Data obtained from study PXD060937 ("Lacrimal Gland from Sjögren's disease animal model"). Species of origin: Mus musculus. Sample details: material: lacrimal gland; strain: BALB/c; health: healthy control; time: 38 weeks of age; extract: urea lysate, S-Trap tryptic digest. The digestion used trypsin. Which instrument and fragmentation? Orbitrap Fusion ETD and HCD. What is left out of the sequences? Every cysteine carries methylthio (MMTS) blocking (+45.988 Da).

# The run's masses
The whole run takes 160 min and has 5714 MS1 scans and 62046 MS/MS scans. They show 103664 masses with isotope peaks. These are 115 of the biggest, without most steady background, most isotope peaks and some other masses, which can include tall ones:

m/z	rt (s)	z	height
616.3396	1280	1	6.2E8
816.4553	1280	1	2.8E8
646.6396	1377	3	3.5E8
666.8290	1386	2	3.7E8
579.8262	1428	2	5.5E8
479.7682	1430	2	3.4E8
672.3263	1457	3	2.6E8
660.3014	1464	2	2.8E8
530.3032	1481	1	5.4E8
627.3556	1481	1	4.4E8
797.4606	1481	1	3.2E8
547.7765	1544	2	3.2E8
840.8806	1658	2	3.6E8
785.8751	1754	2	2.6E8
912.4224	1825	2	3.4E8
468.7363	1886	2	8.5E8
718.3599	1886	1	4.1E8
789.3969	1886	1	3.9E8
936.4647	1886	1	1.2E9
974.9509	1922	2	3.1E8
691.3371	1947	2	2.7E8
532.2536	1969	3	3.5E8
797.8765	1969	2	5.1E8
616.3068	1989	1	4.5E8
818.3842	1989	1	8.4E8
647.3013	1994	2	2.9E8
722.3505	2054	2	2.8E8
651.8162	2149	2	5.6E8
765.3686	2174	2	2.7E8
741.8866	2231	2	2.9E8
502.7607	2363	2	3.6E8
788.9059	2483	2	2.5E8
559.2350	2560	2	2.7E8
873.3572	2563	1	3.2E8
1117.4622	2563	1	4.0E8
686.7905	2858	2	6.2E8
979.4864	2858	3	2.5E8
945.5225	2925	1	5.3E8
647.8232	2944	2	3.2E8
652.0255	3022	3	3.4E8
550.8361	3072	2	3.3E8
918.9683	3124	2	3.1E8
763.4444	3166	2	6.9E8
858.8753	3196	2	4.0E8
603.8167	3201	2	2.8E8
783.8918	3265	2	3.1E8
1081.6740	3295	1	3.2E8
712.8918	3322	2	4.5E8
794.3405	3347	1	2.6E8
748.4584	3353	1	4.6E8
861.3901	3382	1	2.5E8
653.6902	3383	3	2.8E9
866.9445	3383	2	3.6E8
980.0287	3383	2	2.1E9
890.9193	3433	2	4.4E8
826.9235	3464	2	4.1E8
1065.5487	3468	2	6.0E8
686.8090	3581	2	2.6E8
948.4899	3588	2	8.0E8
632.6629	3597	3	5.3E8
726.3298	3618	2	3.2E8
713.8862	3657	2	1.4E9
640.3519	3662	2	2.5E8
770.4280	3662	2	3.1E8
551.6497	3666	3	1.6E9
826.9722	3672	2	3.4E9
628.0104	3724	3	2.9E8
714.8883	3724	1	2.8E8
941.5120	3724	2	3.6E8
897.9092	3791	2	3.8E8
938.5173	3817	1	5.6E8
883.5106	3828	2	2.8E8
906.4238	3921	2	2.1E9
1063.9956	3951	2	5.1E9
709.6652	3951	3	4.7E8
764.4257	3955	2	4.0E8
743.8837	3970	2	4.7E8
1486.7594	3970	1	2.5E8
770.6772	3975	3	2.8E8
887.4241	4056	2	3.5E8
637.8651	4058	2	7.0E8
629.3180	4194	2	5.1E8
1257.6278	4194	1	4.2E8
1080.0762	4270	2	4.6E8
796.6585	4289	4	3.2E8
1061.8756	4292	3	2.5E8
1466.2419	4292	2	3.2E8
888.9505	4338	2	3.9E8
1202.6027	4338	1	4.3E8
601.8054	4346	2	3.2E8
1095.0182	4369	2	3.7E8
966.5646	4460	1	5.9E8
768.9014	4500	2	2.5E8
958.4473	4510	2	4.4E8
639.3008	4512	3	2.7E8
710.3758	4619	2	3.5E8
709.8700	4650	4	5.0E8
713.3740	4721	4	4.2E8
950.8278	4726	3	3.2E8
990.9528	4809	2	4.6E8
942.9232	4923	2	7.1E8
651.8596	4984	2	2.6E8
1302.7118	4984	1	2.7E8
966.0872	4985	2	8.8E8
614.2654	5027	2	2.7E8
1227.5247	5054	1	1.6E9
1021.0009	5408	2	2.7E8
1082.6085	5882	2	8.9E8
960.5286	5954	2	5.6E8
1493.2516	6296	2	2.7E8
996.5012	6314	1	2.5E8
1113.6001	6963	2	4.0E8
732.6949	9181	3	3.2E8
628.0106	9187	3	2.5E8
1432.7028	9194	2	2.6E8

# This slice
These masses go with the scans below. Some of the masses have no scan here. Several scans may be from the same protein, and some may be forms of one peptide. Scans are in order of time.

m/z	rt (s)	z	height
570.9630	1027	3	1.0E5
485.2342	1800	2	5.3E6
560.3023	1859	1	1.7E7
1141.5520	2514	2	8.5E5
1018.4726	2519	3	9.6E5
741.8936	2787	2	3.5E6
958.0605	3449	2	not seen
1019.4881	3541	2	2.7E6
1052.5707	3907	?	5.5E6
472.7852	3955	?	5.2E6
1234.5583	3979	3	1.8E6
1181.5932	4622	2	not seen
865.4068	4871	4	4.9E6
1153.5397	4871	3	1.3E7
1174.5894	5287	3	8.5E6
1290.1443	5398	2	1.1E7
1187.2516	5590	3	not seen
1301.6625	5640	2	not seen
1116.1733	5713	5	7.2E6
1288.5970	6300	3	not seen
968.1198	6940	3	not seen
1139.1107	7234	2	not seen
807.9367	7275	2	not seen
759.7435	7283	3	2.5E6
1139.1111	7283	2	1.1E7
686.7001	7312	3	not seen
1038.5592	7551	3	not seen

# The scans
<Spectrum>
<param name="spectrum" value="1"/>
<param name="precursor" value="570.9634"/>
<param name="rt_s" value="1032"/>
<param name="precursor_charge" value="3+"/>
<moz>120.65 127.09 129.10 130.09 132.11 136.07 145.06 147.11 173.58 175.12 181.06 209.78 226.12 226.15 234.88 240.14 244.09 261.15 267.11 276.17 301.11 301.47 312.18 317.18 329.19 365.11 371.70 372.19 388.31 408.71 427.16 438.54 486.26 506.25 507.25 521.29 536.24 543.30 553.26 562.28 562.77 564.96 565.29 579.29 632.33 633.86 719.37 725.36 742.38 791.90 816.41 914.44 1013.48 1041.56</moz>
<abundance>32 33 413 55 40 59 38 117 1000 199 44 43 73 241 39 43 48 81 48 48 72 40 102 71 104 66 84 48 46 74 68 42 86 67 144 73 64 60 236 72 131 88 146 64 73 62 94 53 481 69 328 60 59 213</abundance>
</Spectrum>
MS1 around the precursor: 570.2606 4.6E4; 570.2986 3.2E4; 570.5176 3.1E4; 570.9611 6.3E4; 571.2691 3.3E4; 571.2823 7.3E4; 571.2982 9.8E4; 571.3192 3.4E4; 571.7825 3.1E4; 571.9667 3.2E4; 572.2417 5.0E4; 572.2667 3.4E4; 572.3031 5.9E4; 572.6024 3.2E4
Candidate sequences: {"QDSNPKPKPSNEITR": 0.99}
From: Cordon-bleu protein-like 1 (Cobll1, Q3UMF0)
Annotated peaks:
mz,ion
816.41,y7
1041.56,y9
175.12,y1
565.29,prec-NH3(3+)
719.37,y6
564.96,prec-H2O(3+)
408.71,y7(2+)
521.29,y9(2+)
632.33,y5
791.90,y14(2+)
427.16,b4-H2O
633.86,y11(2+)
276.17,y2
244.09,b2

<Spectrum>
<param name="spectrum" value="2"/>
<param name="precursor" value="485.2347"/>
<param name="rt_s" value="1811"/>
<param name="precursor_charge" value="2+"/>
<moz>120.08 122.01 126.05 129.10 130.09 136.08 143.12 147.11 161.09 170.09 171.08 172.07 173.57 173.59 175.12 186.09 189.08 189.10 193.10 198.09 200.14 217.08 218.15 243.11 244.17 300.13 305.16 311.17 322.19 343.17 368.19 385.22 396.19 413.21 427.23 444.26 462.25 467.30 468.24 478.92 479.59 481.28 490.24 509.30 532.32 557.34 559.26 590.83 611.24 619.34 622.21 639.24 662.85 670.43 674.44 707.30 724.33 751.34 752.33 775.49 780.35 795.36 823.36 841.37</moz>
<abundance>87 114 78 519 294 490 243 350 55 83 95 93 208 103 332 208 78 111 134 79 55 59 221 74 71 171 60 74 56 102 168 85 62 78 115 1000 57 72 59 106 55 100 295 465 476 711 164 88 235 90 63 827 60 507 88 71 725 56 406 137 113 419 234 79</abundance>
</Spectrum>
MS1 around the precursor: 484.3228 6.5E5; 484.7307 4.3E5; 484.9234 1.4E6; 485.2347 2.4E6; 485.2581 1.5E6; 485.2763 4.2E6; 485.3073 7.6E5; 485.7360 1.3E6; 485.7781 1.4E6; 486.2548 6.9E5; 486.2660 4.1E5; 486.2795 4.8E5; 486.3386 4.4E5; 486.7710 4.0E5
Candidate sequences: {"RGEFCIAK": 0.98}
From: Staphylococcal nuclease domain-containing protein 1 (Snd1, Q78PY7)
Annotated peaks:
mz,ion
639.24,b5
724.33,a6
129.10,y1-H2O
795.36,a7
752.33,b6
147.11,y1
490.24,b4
130.09,y1-NH3
611.24,a5
823.36,b7
218.15,y2
343.17,b3
120.08,imm F
622.21,b5-NH3
462.25,a4
200.14,y2-H2O
Probably mixed in: GGGQIIPTAR (2+), giving b3 172.07, y1 175.12, b4 300.13, b5 413.21, y4 444.26, y5 557.34, y6 670.43

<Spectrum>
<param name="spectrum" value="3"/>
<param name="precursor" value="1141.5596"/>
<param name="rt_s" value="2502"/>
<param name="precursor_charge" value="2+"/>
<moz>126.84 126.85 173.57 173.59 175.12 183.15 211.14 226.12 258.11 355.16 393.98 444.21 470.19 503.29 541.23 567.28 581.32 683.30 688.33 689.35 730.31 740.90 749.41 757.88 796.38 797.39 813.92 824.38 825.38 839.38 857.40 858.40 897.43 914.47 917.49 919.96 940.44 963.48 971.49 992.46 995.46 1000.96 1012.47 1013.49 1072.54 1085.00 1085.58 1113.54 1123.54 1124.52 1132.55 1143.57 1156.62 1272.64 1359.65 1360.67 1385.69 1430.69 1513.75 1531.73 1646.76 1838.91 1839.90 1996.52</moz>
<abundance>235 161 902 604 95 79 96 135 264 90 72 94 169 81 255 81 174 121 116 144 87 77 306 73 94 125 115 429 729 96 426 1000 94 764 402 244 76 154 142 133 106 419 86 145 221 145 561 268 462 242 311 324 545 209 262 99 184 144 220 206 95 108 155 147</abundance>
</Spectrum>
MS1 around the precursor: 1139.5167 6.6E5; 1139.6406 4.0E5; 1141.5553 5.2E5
Candidate sequences: {"DAAVSPDLGAGGDAPAPAPAPAHTR": 0.99}
From: Diacylglycerol O-acyltransferase 1 (Dgat1, Q9Z2A7)
Annotated peaks:
mz,ion
1085.58,y11
1156.62,y12
917.49,y9
1132.55,prec-H2O(2+)
749.41,y7
258.11,b3
919.96,y20(2+)
1513.75,y17
1385.69,y15
581.32,y5
1839.90,y20+i
963.48,y21(2+)
813.92,y18(2+)
1838.91,y20
175.12,y1
444.21,b5
897.43,b10
355.16,int(DAPA)

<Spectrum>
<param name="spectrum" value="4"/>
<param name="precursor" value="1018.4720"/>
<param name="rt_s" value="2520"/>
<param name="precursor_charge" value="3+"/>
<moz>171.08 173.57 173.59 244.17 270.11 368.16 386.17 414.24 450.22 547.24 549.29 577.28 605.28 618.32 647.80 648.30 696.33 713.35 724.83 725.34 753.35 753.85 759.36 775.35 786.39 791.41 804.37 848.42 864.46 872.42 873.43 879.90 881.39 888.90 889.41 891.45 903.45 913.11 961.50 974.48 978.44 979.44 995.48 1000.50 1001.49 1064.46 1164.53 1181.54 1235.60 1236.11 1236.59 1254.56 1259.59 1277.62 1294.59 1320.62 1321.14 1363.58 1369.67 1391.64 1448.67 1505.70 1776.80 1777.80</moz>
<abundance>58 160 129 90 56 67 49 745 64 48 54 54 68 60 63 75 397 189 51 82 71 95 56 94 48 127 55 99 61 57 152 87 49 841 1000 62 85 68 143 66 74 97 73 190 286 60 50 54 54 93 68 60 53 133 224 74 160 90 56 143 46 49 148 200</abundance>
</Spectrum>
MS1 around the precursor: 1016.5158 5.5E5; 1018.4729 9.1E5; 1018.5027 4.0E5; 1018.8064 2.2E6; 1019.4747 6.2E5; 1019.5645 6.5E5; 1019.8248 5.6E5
Candidate sequences: unknown

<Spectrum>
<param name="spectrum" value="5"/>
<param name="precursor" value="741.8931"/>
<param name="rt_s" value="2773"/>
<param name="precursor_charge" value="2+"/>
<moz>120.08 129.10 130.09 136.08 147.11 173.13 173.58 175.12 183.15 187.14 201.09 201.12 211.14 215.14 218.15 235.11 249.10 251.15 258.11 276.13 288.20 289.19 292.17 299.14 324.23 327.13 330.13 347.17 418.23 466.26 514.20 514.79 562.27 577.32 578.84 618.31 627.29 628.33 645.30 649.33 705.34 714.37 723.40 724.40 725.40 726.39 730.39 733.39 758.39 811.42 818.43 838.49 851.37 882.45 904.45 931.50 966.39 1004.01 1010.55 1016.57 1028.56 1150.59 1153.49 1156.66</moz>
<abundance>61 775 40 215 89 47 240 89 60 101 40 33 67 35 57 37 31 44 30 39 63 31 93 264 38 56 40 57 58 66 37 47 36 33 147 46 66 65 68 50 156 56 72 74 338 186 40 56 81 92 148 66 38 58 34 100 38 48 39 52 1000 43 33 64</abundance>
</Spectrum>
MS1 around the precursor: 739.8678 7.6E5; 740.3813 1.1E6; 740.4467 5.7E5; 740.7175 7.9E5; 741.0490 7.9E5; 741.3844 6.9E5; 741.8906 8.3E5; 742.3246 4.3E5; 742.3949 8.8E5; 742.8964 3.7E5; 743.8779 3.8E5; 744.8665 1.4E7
Candidate sequences: {"YYKPLLSAEEAAK": 0.99}
From: Staphylococcal nuclease domain-containing protein 1 (Snd1, Q78PY7)
Annotated peaks:
mz,ion
1028.56,y10
129.10,y1-H2O
299.14,a2
136.08,imm Y
705.34,y7
818.43,y8
578.84,y11(2+)
931.50,y9
292.17,int(YK)
147.11,y1
211.14,int(PL)
466.26,y9(2+)
1156.66,y11
183.15,int(PL-CO)
418.23,y4
218.15,y2
733.39,prec-NH3(2+)
327.13,b2
514.79,y10(2+)
618.31,y6
201.09,int(AE)
330.13,int(AEE)
130.09,y1-NH3
1010.55,y10-H2O
324.23,int(PLL)
201.12,y2-NH3
289.19,y3

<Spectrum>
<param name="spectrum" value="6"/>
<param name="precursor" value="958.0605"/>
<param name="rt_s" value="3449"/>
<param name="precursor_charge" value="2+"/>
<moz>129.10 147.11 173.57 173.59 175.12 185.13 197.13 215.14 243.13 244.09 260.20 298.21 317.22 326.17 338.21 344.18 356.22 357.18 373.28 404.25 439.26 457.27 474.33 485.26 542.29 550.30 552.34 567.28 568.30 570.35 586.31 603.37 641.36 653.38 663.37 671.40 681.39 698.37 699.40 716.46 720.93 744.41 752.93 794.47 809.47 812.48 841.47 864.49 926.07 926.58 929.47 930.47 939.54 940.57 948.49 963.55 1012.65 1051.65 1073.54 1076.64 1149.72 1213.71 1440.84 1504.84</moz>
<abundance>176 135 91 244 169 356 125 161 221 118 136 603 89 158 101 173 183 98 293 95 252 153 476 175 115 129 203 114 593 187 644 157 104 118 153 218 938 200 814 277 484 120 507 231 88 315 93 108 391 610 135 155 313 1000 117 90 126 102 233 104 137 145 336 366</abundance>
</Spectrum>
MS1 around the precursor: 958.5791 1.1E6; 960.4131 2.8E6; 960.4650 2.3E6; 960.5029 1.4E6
Candidate sequences: {"ALLLPGHHLVTVM[Oxidation]LSGIK": 0.99}
From: Staphylococcal nuclease domain-containing protein 1 (Snd1, Q78PY7)
Annotated peaks:
mz,ion
926.58,prec-CH4SO(2+)+i
298.21,b3
752.93,y14(2+)
720.93,y14-CH4SO(2+)
926.07,prec-CH4SO(2+)
1504.84,y14
185.13,b2
1440.84,y14-CH4SO
129.10,y1-H2O
1213.71,y11
260.20,y2
147.11,y1
1012.65,y10-CH4SO
744.41,y14-NH3(2+)
864.49,y8
1076.64,y10
1051.65,b10
404.25,y4
963.55,y9
317.22,y3
809.47,y15(2+)

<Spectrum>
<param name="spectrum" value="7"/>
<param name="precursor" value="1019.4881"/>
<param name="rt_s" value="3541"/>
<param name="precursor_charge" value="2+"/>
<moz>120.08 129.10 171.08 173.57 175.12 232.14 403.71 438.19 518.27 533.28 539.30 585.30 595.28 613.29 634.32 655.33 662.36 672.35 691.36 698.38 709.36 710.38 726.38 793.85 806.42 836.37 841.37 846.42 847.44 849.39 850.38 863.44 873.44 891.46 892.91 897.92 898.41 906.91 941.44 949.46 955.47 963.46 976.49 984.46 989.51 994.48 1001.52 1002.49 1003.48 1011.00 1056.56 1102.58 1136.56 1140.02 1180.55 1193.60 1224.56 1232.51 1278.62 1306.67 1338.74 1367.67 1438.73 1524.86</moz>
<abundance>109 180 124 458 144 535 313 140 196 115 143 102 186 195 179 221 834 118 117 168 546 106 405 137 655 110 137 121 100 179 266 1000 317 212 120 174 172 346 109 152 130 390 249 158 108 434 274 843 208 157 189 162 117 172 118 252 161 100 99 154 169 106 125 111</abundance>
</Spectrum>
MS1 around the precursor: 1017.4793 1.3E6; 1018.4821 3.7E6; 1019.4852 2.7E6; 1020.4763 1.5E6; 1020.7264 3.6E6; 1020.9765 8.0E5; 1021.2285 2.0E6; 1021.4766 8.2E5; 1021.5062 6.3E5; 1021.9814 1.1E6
Candidate sequences: none found

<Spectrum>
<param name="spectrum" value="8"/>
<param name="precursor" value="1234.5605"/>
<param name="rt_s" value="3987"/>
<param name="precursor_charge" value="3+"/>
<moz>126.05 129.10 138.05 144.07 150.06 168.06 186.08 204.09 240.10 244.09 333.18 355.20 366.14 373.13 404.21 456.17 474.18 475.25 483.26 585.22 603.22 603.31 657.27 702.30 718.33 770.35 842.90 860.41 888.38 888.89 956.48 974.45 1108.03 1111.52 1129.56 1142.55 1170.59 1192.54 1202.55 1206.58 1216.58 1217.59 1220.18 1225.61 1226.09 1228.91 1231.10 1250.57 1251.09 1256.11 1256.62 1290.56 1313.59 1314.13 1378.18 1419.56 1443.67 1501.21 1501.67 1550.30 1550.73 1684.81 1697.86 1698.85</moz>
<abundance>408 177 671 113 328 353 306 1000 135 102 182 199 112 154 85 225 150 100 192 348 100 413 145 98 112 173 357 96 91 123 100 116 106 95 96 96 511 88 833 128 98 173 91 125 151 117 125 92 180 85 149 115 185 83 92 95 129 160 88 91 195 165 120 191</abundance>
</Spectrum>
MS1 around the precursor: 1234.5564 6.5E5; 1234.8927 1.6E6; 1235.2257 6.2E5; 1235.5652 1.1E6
Candidate sequences: {"[Acetyl]-SQDTEVDMKDVELNELEPEKQPMNAADGAAAGEK": 0.99}
From: Amino acid transporter heavy chain SLC3A2 (Slc3a2, P10852)
Annotated peaks:
mz,ion
1202.55,y13
603.31,y7
842.90,y17(2+)
585.22,b5-H2O
456.17,b4-H2O
355.20,int(PEK)
483.26,int(PEKQ)
1313.59,y25(2+)
333.18,y3
129.10,y1-H2O
1684.81,y17
373.13,b3
474.18,b4
1256.62,y24(2+)+i
240.10,b2-H2O
1206.58,y23(2+)
888.89,b15(2+)+i
1228.91,prec-NH3(3+)
974.45,y11
1290.56,b11
718.33,y8
244.09,int(ADG)
475.25,y5
603.22,b5
702.30,b6
860.41,y10
1250.57,b21(2+)
888.38,b15(2+)
1256.11,y24(2+)
404.21,y4

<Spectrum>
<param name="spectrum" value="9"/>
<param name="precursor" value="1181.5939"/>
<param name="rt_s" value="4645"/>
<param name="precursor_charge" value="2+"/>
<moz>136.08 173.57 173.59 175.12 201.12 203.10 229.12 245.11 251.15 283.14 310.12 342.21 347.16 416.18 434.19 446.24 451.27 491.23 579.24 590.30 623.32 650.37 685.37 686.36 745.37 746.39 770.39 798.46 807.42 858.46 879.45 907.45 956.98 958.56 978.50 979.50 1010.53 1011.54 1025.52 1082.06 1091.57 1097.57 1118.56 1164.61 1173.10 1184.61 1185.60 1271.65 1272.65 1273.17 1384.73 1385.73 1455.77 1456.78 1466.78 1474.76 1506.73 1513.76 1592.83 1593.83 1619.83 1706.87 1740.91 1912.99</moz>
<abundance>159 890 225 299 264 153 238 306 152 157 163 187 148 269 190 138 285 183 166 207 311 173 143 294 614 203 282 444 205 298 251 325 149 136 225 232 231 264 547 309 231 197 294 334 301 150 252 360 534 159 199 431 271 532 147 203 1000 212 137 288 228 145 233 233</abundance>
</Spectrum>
Candidate sequences: {"SLLHGDFHALSSSPDLFSYIR": 0.99}
From: Amino acid transporter heavy chain SLC3A2 (Slc3a2, P10852)
Annotated peaks:
mz,ion
1272.65,y11+i
798.46,y6
1271.65,y11
907.45,b8
623.32,b6
1173.10,prec-NH3(2+)
175.12,y1
451.27,b4
770.39,b7
1455.77,y13
201.12,b2
879.45,a8
979.50,b9+i
1010.53,y8
1091.57,b10
978.50,b9
1384.73,y12
1097.57,y9
310.12,int(HGD)
136.08,imm Y
1184.61,y10
685.37,y5
1592.83,y14

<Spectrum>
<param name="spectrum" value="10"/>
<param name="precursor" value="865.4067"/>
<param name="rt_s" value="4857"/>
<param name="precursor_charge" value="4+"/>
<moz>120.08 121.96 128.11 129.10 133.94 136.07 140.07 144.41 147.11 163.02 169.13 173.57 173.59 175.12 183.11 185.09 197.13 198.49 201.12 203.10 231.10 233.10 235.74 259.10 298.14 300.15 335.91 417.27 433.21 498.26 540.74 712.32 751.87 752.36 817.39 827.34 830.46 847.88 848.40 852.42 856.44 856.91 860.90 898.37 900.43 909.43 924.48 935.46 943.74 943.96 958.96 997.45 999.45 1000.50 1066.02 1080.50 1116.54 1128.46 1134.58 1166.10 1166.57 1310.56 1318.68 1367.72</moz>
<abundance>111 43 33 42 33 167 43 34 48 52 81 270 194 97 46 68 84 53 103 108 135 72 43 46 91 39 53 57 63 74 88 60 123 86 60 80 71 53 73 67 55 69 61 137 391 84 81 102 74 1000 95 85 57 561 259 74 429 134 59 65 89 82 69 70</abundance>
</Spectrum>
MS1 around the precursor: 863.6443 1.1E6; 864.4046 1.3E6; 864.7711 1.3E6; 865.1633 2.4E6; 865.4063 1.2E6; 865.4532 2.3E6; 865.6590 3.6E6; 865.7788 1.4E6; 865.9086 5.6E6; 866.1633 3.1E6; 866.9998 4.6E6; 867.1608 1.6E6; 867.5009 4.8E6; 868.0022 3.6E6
Candidate sequences: {"TEPVAEEGEDAVTMLSAPEALTEEEQEELRR": 0.90}
From: Tumor protein D52 (Tpd52, Q62393)
Annotated peaks:
mz,ion
943.96,y16(2+)
1000.50,y17(2+)
1116.54,y19(2+)
900.43,y15(2+)
1066.02,y18(2+)
231.10,b2
1128.46,b11
751.87,y12(2+)
203.10,a2
201.12,int(VT)
175.12,y1
298.14,int(APE)
197.13,int(PV)
1310.56,b13-H2O
169.13,int(PV-CO)
498.26,b5
233.10,int(TM)
433.21,int(TMLS)
860.90,prec-H2O(4+)
183.11,int(VT-H2O)
300.15,a3

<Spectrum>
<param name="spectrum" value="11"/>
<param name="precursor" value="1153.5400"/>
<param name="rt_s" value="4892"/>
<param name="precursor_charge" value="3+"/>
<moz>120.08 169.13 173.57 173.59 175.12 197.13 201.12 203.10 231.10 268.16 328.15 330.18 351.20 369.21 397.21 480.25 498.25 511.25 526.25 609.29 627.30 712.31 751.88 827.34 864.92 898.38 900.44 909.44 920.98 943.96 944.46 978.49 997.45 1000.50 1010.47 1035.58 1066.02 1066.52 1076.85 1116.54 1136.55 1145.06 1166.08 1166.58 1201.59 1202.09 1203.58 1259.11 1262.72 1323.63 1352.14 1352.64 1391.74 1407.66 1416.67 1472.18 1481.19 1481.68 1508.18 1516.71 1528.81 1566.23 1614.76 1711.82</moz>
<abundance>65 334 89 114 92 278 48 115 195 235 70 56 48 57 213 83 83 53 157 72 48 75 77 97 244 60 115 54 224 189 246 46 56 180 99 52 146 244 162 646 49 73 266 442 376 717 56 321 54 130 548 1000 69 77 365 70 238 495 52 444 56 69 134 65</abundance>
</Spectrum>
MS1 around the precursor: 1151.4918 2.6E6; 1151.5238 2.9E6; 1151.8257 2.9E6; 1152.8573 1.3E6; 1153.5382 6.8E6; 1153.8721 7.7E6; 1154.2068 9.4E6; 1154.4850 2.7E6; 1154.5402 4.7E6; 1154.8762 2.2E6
Same neutral mass as scan 10, at another charge. The peaks in common include that scan's b5, y1, y12(2+), y15(2+), y16(2+), y17(2+), y18(2+) and y19(2+).
Candidate sequences: {"TEPVAEEGEDAVTMLSAPEALTEEEQEELRR": 0.99}
From: Tumor protein D52 (Tpd52, Q62393)
Annotated peaks:
mz,ion
1352.64,y24(2+)+i
1202.09,y21(2+)+i
1116.54,y19(2+)
1352.14,y24(2+)
1481.68,y26(2+)+i
1516.71,y27(2+)
1166.58,y20(2+)+i
1201.59,y21(2+)
1416.67,y25(2+)
169.13,int(PV-CO)
1259.11,y22(2+)
197.13,int(PV)
1166.08,y20(2+)
944.46,y16(2+)+i
1066.52,y18(2+)+i
864.92,y14(2+)
1481.19,y26(2+)
268.16,int(PVA)
397.21,int(EPVA)
231.10,b2
943.96,y16(2+)
1000.50,y17(2+)
1076.85,y29(3+)
526.25,int(PVAEE)
1066.02,y18(2+)
1614.76,y29(2+)
1323.63,y23(2+)
203.10,a2
900.44,y15(2+)
175.12,y1
480.25,y7(2+)
498.25,b5
751.88,y12(2+)
1407.66,y25-H2O(2+)
609.29,y9(2+)
328.15,b3
1472.18,y26-H2O(2+)
1566.23,y28(2+)
1711.82,y14-NH3
369.21,int(LSAP)
1508.18,y27-NH3(2+)
627.30,b6
201.12,int(VT)

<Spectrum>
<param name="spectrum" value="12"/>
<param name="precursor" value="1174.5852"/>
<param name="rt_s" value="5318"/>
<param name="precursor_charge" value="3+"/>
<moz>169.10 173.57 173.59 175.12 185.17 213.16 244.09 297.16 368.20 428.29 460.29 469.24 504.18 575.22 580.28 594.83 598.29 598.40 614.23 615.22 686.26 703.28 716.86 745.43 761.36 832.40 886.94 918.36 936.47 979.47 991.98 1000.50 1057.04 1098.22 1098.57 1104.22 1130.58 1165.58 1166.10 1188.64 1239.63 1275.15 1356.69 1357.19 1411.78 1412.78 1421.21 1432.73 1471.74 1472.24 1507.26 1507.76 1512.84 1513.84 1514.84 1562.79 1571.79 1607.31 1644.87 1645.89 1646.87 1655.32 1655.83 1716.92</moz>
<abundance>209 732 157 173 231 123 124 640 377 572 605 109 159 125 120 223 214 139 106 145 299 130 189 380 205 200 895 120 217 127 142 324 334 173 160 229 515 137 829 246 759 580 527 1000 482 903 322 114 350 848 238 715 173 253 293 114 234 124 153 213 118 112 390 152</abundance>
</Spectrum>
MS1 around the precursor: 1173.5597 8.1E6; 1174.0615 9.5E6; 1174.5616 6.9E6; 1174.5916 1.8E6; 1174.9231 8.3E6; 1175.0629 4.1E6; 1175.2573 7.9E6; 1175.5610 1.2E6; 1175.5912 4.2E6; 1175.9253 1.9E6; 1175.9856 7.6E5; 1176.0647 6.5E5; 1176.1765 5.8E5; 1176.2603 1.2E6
Candidate sequences: {"VLPAQATEYAFAFIQVPQDEDARTDAVDSVVR": 0.99}
From: Staphylococcal nuclease domain-containing protein 1 (Snd1, Q78PY7)
Annotated peaks:
mz,ion
1357.19,y24(2+)+i
886.94,y16(2+)
1472.24,y26(2+)+i
1166.10,y21(2+)
1239.63,y22(2+)
1507.76,y27(2+)+i
297.16,int(PAQ)
460.29,y4
1275.15,y23(2+)
1356.69,y24(2+)
1130.58,y20(2+)
1655.83,y30(2+)+i
745.43,y7
368.20,int(PAQA)
1471.74,y26(2+)
1057.04,y19(2+)
1000.50,y18(2+)
1421.21,y25(2+)
1188.64,y11
1507.26,y27(2+)
185.17,a2
594.83,y11(2+)
936.47,y17(2+)
598.29,int(PAQATE)
716.86,y13(2+)
175.12,y1
991.98,y18-NH3(2+)
213.16,b2
1432.73,y13
1655.32,y30(2+)
469.24,int(PAQAT)
Probably mixed in: QDMEQAMTPSEMANALGLPALK (2+), giving b2 244.09, y4 428.29, b4 504.18, y6 598.40, b6 703.28, y14 1411.78

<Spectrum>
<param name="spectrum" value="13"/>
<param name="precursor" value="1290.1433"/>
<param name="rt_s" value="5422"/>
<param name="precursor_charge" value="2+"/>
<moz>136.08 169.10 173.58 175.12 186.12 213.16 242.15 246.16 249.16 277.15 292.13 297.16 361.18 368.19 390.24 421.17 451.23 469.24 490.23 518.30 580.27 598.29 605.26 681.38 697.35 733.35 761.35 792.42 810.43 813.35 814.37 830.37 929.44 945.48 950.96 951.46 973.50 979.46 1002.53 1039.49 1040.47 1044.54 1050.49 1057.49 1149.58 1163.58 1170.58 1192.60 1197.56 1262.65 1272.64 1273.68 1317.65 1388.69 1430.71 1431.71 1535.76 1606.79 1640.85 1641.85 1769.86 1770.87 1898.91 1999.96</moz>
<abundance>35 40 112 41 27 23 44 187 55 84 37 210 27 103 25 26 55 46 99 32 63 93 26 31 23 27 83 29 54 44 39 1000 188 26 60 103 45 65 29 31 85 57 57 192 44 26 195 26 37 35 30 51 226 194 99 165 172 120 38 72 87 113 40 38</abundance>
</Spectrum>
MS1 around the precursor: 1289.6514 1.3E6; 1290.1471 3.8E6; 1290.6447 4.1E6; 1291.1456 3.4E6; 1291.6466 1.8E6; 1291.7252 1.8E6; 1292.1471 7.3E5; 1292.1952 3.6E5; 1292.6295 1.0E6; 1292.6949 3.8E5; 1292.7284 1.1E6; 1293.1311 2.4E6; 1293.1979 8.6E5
Candidate sequences: {"VLPAQATEYAFAFIQVPQDEDAR": 0.99}
From: Staphylococcal nuclease domain-containing protein 1 (Snd1, Q78PY7)
Annotated peaks:
mz,ion
830.37,y7
1317.65,y11
297.16,int(PAQ)
1170.58,y10
1388.69,y12
1057.49,y9
929.44,y8
246.16,y2
1535.76,y13
1606.79,y14
1770.87,y15+i
368.19,int(PAQA)
490.23,y4
598.29,int(PAQATE)
1769.86,y15
1040.47,y9-NH3
1044.54,b10
810.43,b8
469.24,int(PAQAT)
973.50,b9
242.15,int(IQ)
813.35,y7-NH3
175.12,y1
1898.91,y16
169.10,int(PA)
1999.96,y17
1262.65,b12
136.08,imm Y
1039.49,y9-H2O
792.42,b8-H2O
361.18,y3
605.26,y5
213.16,b2

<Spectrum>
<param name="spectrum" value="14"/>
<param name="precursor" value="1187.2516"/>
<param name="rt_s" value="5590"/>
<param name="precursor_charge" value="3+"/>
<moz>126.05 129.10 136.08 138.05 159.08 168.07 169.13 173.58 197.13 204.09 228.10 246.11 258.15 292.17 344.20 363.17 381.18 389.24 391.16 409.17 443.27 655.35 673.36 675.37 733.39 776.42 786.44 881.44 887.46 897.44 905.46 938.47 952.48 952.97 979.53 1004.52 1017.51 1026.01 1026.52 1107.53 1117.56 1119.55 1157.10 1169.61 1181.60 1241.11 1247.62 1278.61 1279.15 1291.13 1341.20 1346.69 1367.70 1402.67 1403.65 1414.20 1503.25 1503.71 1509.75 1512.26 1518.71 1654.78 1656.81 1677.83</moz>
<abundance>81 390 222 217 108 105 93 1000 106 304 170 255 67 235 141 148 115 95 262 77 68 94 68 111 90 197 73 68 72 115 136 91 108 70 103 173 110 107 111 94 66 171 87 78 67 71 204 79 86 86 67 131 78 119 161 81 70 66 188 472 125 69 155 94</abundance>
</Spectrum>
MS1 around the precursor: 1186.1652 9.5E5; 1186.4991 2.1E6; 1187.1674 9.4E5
Candidate sequences: {"SASYKPVFVTEITDDLHFYVQDVETGTQLEK": 0.99}
From: Staphylococcal nuclease domain-containing protein 1 (Snd1, Q78PY7)
Annotated peaks:
mz,ion
1512.26,y26(2+)
129.10,y1-H2O
391.16,b4-H2O
246.11,b3
292.17,int(YK)
136.08,imm Y
1247.62,y11
776.42,y7
1509.75,y13
1004.52,y9
1119.55,y10
228.10,b3-H2O
1656.81,y14
344.20,int(PVF)
905.46,y8
1346.69,y12
897.44,y15(2+)
381.18,a4
675.37,y6
1017.51,b18-NH3(2+)
159.08,b2
952.48,b17(2+)
1026.01,b18(2+)
197.13,int(PV)
979.53,b9
389.24,y3
1107.53,b19(2+)
169.13,int(PV-CO)
733.39,b7
1157.10,b20(2+)
1291.13,y22(2+)
1414.20,y24(2+)
1278.61,b22(2+)
409.17,b4
887.46,y8-H2O
1503.25,y26-H2O(2+)
443.27,int(PVFV)
673.36,int(PVFVTE)
258.15,y2-H2O
1181.60,prec-NH3(3+)
1503.71,y26-NH3(2+)

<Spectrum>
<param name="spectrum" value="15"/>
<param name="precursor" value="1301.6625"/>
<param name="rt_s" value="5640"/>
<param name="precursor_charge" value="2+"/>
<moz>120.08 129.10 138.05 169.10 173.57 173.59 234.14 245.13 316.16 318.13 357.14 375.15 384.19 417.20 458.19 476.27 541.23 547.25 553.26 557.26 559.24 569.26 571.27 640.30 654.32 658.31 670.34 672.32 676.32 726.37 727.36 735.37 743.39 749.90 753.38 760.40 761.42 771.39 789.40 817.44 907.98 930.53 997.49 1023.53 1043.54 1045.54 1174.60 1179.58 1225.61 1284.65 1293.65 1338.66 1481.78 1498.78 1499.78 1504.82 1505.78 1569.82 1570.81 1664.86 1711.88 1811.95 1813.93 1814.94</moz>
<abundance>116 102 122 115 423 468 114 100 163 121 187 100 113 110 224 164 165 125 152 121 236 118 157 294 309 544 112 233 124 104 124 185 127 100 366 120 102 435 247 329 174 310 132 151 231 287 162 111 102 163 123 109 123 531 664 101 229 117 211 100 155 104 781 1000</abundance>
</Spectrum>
Candidate sequences: {"VTTDTGTIPFAPNLEDINNILESK": 0.90}
From: Cordon-bleu protein-like 1 (Cobll1, Q3UMF0)
Annotated peaks:
mz,ion
1814.94,y16+i
1813.93,y16
1499.78,y13+i
658.31,b7-H2O
1498.78,y13
771.39,b8-H2O
817.44,y7
930.53,y8
1045.54,y9
789.40,b8
1570.81,y14+i
476.27,y4
316.16,int(PFA)
1174.60,y10
676.32,b7
318.13,int(TTD)
557.26,b6-H2O
569.26,int(PNLED)
1569.82,y14
120.08,imm F
234.14,y2
417.20,b4
129.10,y1-H2O
375.15,int(TDTG)
749.90,y13(2+)

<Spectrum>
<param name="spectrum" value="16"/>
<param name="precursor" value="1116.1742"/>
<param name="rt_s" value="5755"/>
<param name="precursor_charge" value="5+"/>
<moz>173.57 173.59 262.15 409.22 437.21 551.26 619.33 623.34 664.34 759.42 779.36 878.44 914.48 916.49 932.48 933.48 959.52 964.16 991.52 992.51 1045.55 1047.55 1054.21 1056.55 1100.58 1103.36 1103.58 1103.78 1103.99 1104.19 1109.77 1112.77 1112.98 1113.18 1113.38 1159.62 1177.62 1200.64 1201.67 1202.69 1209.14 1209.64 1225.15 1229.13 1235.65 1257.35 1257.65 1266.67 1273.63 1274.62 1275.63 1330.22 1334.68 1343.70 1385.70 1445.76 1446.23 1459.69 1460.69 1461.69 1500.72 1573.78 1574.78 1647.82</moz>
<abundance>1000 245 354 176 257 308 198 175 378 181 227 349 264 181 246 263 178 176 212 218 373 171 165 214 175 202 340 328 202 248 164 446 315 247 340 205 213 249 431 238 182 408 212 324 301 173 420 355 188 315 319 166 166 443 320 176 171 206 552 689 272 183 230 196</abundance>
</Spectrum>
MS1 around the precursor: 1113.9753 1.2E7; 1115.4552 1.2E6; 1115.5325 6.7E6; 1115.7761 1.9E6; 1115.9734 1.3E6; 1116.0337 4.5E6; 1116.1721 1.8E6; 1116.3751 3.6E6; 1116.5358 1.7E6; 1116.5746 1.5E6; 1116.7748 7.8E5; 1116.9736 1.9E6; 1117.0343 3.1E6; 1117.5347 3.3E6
Candidate sequences: unknown

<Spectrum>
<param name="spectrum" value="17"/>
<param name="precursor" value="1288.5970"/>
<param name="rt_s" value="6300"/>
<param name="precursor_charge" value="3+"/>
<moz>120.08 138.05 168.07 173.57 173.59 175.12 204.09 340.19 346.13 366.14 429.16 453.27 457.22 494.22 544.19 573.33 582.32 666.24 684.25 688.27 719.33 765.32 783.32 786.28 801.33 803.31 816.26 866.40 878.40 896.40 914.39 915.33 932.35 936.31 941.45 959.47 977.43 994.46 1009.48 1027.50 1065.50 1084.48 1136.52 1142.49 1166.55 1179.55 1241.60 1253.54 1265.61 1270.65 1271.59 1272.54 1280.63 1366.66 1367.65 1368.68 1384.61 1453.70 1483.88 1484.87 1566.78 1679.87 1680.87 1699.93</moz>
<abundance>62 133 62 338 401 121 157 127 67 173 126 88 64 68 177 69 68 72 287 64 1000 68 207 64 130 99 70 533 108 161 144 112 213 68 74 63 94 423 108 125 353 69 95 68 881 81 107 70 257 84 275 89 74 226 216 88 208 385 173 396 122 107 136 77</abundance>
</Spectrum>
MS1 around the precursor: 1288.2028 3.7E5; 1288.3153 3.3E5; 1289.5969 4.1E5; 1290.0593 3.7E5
Candidate sequences: {"VTEDENDEPIEIPSEDDGTVLLSTVTAQFPGACGLR": 0.90}
From: TAR DNA-binding protein 43 (Tardbp, Q921F2)
Annotated peaks:
mz,ion
719.33,y7
1166.55,y11
866.40,y8
994.46,y9
1453.70,y14
1065.50,y10
1265.61,y12
1366.66,y13
932.35,b8
1384.61,b12
544.19,int(PSEDD)
1680.87,y16+i
340.19,int(EPI)
429.16,int(PSED)
1566.78,y15
175.12,y1
915.33,b8-NH3
1679.87,y16
803.31,b7
977.43,y9-NH3
453.27,int(PIEI)
1142.49,b10
494.22,y4
346.13,int(TED)
786.28,b7-NH3
120.08,imm F

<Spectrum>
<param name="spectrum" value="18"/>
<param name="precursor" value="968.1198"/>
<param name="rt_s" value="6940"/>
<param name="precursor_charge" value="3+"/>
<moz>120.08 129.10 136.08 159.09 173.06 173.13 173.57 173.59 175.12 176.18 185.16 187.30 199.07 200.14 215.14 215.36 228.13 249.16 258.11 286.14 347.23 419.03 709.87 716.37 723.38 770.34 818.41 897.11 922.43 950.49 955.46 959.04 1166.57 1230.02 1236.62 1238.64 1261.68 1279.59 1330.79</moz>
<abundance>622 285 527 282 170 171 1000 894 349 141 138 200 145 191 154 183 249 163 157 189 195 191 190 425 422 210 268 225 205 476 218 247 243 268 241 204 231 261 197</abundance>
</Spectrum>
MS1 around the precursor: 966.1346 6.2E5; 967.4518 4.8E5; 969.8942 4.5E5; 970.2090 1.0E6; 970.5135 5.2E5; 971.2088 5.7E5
Candidate sequences: unassigned

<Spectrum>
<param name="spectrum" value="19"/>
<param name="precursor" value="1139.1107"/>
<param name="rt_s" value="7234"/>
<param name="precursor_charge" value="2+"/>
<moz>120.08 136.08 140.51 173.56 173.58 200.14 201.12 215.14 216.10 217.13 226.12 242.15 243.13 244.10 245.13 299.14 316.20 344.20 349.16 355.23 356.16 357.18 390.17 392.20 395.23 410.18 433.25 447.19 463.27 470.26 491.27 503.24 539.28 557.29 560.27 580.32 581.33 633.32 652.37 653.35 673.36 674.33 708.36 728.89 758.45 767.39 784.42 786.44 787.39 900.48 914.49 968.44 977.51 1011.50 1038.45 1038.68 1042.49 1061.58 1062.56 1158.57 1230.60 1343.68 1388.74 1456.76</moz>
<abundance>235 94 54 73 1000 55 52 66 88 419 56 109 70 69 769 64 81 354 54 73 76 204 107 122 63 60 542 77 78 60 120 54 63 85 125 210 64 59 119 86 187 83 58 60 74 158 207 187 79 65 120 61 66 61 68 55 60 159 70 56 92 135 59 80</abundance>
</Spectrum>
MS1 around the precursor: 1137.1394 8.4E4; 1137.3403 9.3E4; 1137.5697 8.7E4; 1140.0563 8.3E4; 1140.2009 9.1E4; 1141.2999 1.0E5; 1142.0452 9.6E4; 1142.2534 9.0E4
Candidate sequences: {"LENLSLNPYEGLLLQFPFVA": 0.99}
From: Amino acid transporter heavy chain SLC3A2 (Slc3a2, P10852)
Annotated peaks:
mz,ion
433.25,y4
344.20,int(PFV)
120.08,imm F
580.32,y5
784.42,b7
357.18,b3
673.36,int(PYEGLL)
767.39,b7-NH3
1343.68,b12
560.27,int(PYEGL)
392.20,int(FPF)
491.27,int(FPFV)
652.37,b6-H2O
390.17,int(PYE)
136.08,imm Y
1230.60,b11
653.35,b6-NH3
557.29,b5
1456.76,b13
447.19,int(PYEG)
355.23,int(LLQ)
243.13,b2
215.14,a2
539.28,b5-H2O
470.26,b4
708.36,y6

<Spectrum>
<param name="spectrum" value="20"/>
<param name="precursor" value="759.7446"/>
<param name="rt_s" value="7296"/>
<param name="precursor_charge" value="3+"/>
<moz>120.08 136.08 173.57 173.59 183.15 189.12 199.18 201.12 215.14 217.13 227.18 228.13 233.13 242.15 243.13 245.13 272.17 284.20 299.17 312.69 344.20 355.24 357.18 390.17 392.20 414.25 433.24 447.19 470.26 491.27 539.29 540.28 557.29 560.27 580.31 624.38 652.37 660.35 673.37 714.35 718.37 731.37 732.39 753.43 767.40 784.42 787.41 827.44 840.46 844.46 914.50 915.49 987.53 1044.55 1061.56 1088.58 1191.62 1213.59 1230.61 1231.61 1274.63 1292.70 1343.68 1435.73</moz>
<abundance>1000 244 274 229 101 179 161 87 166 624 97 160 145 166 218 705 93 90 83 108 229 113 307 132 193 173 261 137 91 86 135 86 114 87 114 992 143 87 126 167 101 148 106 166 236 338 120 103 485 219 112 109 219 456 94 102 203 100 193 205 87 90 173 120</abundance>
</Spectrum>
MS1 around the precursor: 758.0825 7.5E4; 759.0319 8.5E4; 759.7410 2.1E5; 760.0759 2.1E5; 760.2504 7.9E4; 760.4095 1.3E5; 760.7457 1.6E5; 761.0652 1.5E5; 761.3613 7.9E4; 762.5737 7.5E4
Same neutral mass as scan 19, at another charge. Shared peaks include scan 19's b3, b4, b5, b7, b11, b12, y4 and y5.
Candidate sequences: {"LENLSLNPYEGLLLQFPFVA": 0.99}
From: Amino acid transporter heavy chain SLC3A2 (Slc3a2, P10852)
Annotated peaks:
mz,ion
120.08,imm F
784.42,b7
357.18,b3
433.24,y4
136.08,imm Y
767.40,b7-NH3
344.20,int(PFV)
243.13,b2
1231.61,b11+i
1230.61,b11
392.20,int(FPF)
189.12,y2
1343.68,b12
215.14,a2
652.37,b6-H2O
447.19,int(PYEG)
539.29,b5-H2O
390.17,int(PYE)
580.31,y5
557.29,b5
355.24,int(LLQ)
470.26,b4
284.20,int(GLL)
560.27,int(PYEGL)
491.27,int(FPFV)

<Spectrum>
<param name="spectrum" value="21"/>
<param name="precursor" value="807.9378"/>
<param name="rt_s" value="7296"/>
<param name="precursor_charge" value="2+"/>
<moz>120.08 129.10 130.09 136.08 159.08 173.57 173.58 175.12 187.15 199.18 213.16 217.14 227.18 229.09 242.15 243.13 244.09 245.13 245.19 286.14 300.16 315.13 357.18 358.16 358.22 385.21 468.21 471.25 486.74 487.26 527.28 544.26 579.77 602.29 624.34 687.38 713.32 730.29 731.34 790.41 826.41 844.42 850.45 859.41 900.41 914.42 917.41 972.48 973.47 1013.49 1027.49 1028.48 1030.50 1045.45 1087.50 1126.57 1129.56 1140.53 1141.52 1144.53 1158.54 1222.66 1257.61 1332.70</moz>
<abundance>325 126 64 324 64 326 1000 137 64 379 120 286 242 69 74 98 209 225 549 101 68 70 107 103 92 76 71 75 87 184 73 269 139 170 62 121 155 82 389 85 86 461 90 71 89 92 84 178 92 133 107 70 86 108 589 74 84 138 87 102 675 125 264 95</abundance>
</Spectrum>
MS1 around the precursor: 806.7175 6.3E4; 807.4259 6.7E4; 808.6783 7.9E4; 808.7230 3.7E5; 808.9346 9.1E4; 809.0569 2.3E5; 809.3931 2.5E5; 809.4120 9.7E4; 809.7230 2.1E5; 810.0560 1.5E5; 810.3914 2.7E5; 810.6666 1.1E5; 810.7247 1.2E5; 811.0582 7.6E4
Candidate sequences: {"MLLEDELQDAVLLL": 0.99}
From: ADP-ribosylation factor 4 (Arf4, P61750)
Annotated peaks:
mz,ion
1158.54,b10
1087.50,b9
245.19,y2
844.42,b7
731.34,b6
217.14,a2
1257.61,b11
227.18,y2-H2O
245.13,b2
244.09,int(QD)
487.26,b4
972.48,b8
602.29,b5
713.32,b6-H2O
1140.53,b10-H2O
213.16,int(VL)
357.18,int(LQD)
358.16,int(LED)
286.14,int(DAV)
243.13,int(LE)
358.22,b3
1141.52,b10-NH3
826.41,b7-H2O
471.25,int(LLED)
242.15,int(LQ)
315.13,int(QDA)

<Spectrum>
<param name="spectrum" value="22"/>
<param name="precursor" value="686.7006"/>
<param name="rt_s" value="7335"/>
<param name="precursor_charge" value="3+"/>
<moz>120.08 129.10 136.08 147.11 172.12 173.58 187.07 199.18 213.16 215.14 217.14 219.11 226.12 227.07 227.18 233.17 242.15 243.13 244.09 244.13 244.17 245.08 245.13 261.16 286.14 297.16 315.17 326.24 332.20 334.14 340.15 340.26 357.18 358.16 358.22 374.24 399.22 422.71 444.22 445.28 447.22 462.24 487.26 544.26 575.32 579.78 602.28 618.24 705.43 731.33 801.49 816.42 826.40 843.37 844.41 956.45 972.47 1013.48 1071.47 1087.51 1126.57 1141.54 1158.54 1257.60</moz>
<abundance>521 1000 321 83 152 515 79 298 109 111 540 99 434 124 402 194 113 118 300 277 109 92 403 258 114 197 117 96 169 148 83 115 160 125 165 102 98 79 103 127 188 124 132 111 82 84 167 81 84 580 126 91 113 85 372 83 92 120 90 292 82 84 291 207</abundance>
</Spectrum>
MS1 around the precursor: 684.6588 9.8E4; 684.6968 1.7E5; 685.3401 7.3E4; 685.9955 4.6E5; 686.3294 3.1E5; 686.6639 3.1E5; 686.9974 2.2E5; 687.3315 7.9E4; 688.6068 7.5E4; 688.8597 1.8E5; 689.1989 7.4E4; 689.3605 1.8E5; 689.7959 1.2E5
Candidate sequences: unidentified

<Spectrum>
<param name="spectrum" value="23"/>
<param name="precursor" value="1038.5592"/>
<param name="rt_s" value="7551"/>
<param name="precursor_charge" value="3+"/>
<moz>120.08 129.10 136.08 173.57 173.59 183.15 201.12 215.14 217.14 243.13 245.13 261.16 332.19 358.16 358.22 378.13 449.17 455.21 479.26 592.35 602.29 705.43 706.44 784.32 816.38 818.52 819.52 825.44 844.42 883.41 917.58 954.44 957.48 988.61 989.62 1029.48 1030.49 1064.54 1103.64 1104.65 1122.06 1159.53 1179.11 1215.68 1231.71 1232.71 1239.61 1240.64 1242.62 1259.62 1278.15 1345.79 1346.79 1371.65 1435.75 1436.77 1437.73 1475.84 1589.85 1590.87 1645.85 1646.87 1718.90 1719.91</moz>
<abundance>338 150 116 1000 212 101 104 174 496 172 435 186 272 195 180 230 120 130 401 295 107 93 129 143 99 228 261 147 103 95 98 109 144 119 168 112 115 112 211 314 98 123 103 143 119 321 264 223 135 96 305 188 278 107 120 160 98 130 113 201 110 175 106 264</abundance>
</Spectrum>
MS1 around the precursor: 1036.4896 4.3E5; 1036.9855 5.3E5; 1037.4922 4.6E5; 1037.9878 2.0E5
Candidate sequences: {"IQEGAAVLEKMLLEDELQDAVLLLFANK": 0.90}
From: ADP-ribosylation factor 4 (Arf4, P61750) (or a close relative)
Annotated peaks:
mz,ion
479.26,y4
120.08,imm F
592.35,y5
332.19,y3
818.52,y7
1103.64,y10
358.16,int(LED)
261.16,y2
358.22,int(MLL)
1436.77,y26(2+)
129.10,y1-H2O
988.61,y9
1231.71,y11
917.58,y8
705.43,y6

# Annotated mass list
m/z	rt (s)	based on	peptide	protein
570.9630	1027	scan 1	QDSNPKPKPSNEITR	Cobll1
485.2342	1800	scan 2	RGEFCIAK	Snd1
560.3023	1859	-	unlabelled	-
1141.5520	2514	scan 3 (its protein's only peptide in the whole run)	DAAVSPDLGAGGDAPAPAPAPAHTR	Dgat1 (rests on one peptide)
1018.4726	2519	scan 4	unlabelled	-
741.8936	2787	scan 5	YYKPLLSAEEAAK	Snd1
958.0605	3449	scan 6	ALLLPGHHLVTVM[Oxidation]LSGIK	Snd1
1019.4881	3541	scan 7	unlabelled	-
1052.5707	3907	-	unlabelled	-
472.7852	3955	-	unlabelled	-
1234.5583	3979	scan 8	[Acetyl]-SQDTEVDMKDVELNELEPEKQPMNAADGAAAGEK	Slc3a2
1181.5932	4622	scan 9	SLLHGDFHALSSSPDLFSYIR	Slc3a2
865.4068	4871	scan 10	TEPVAEEGEDAVTMLSAPEALTEEEQEELRR	Tpd52
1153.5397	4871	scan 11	TEPVAEEGEDAVTMLSAPEALTEEEQEELRR	Tpd52
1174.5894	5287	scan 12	VLPAQATEYAFAFIQVPQDEDARTDAVDSVVR	Snd1
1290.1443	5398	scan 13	VLPAQATEYAFAFIQVPQDEDAR	Snd1
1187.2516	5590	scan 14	SASYKPVFVTEITDDLHFYVQDVETGTQLEK	Snd1
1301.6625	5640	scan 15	VTTDTGTIPFAPNLEDINNILESK	Cobll1
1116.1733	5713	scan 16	unlabelled	-
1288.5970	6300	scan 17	VTEDENDEPIEIPSEDDGTVLLSTVTAQFPGACGLR	Tardbp
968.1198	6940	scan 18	unlabelled	-
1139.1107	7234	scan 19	LENLSLNPYEGLLLQFPFVA	Slc3a2
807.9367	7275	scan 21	MLLEDELQDAVLLL	Arf4
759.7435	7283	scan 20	LENLSLNPYEGLLLQFPFVA	Slc3a2
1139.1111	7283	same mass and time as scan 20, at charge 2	LENLSLNPYEGLLLQFPFVA	Slc3a2
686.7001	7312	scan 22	unlabelled	-
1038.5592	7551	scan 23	IQEGAAVLEKMLLEDELQDAVLLLFANK	Arf4 (or a close relative)

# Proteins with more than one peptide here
- Scans 1 and 15: 2 peptides of Cordon-bleu protein-like 1 (Cobll1, Q3UMF0). These scans cover residues 792-806 and 911-934 of its 1273 residues.
- Scans 2, 5, 6, 12, 13 and 14: 6 peptides of Staphylococcal nuclease domain-containing protein 1 (Snd1, Q78PY7). These scans cover residues 210-227, 639-651, 679-709, 732-739 and 788-819 of its 910 residues.
- Scans 8, 9, 19 and 20: 3 peptides of Amino acid transporter heavy chain SLC3A2 (Slc3a2, P10852). These scans cover residues 2-35, 428-448 and 507-526 of its 526 residues.
- Scans 21 and 23: 2 peptides of ADP-ribosylation factor 4 (Arf4, P61750). These scans cover residues 100-127 of its 180 residues. 1 of the peptides could also come from a close relative.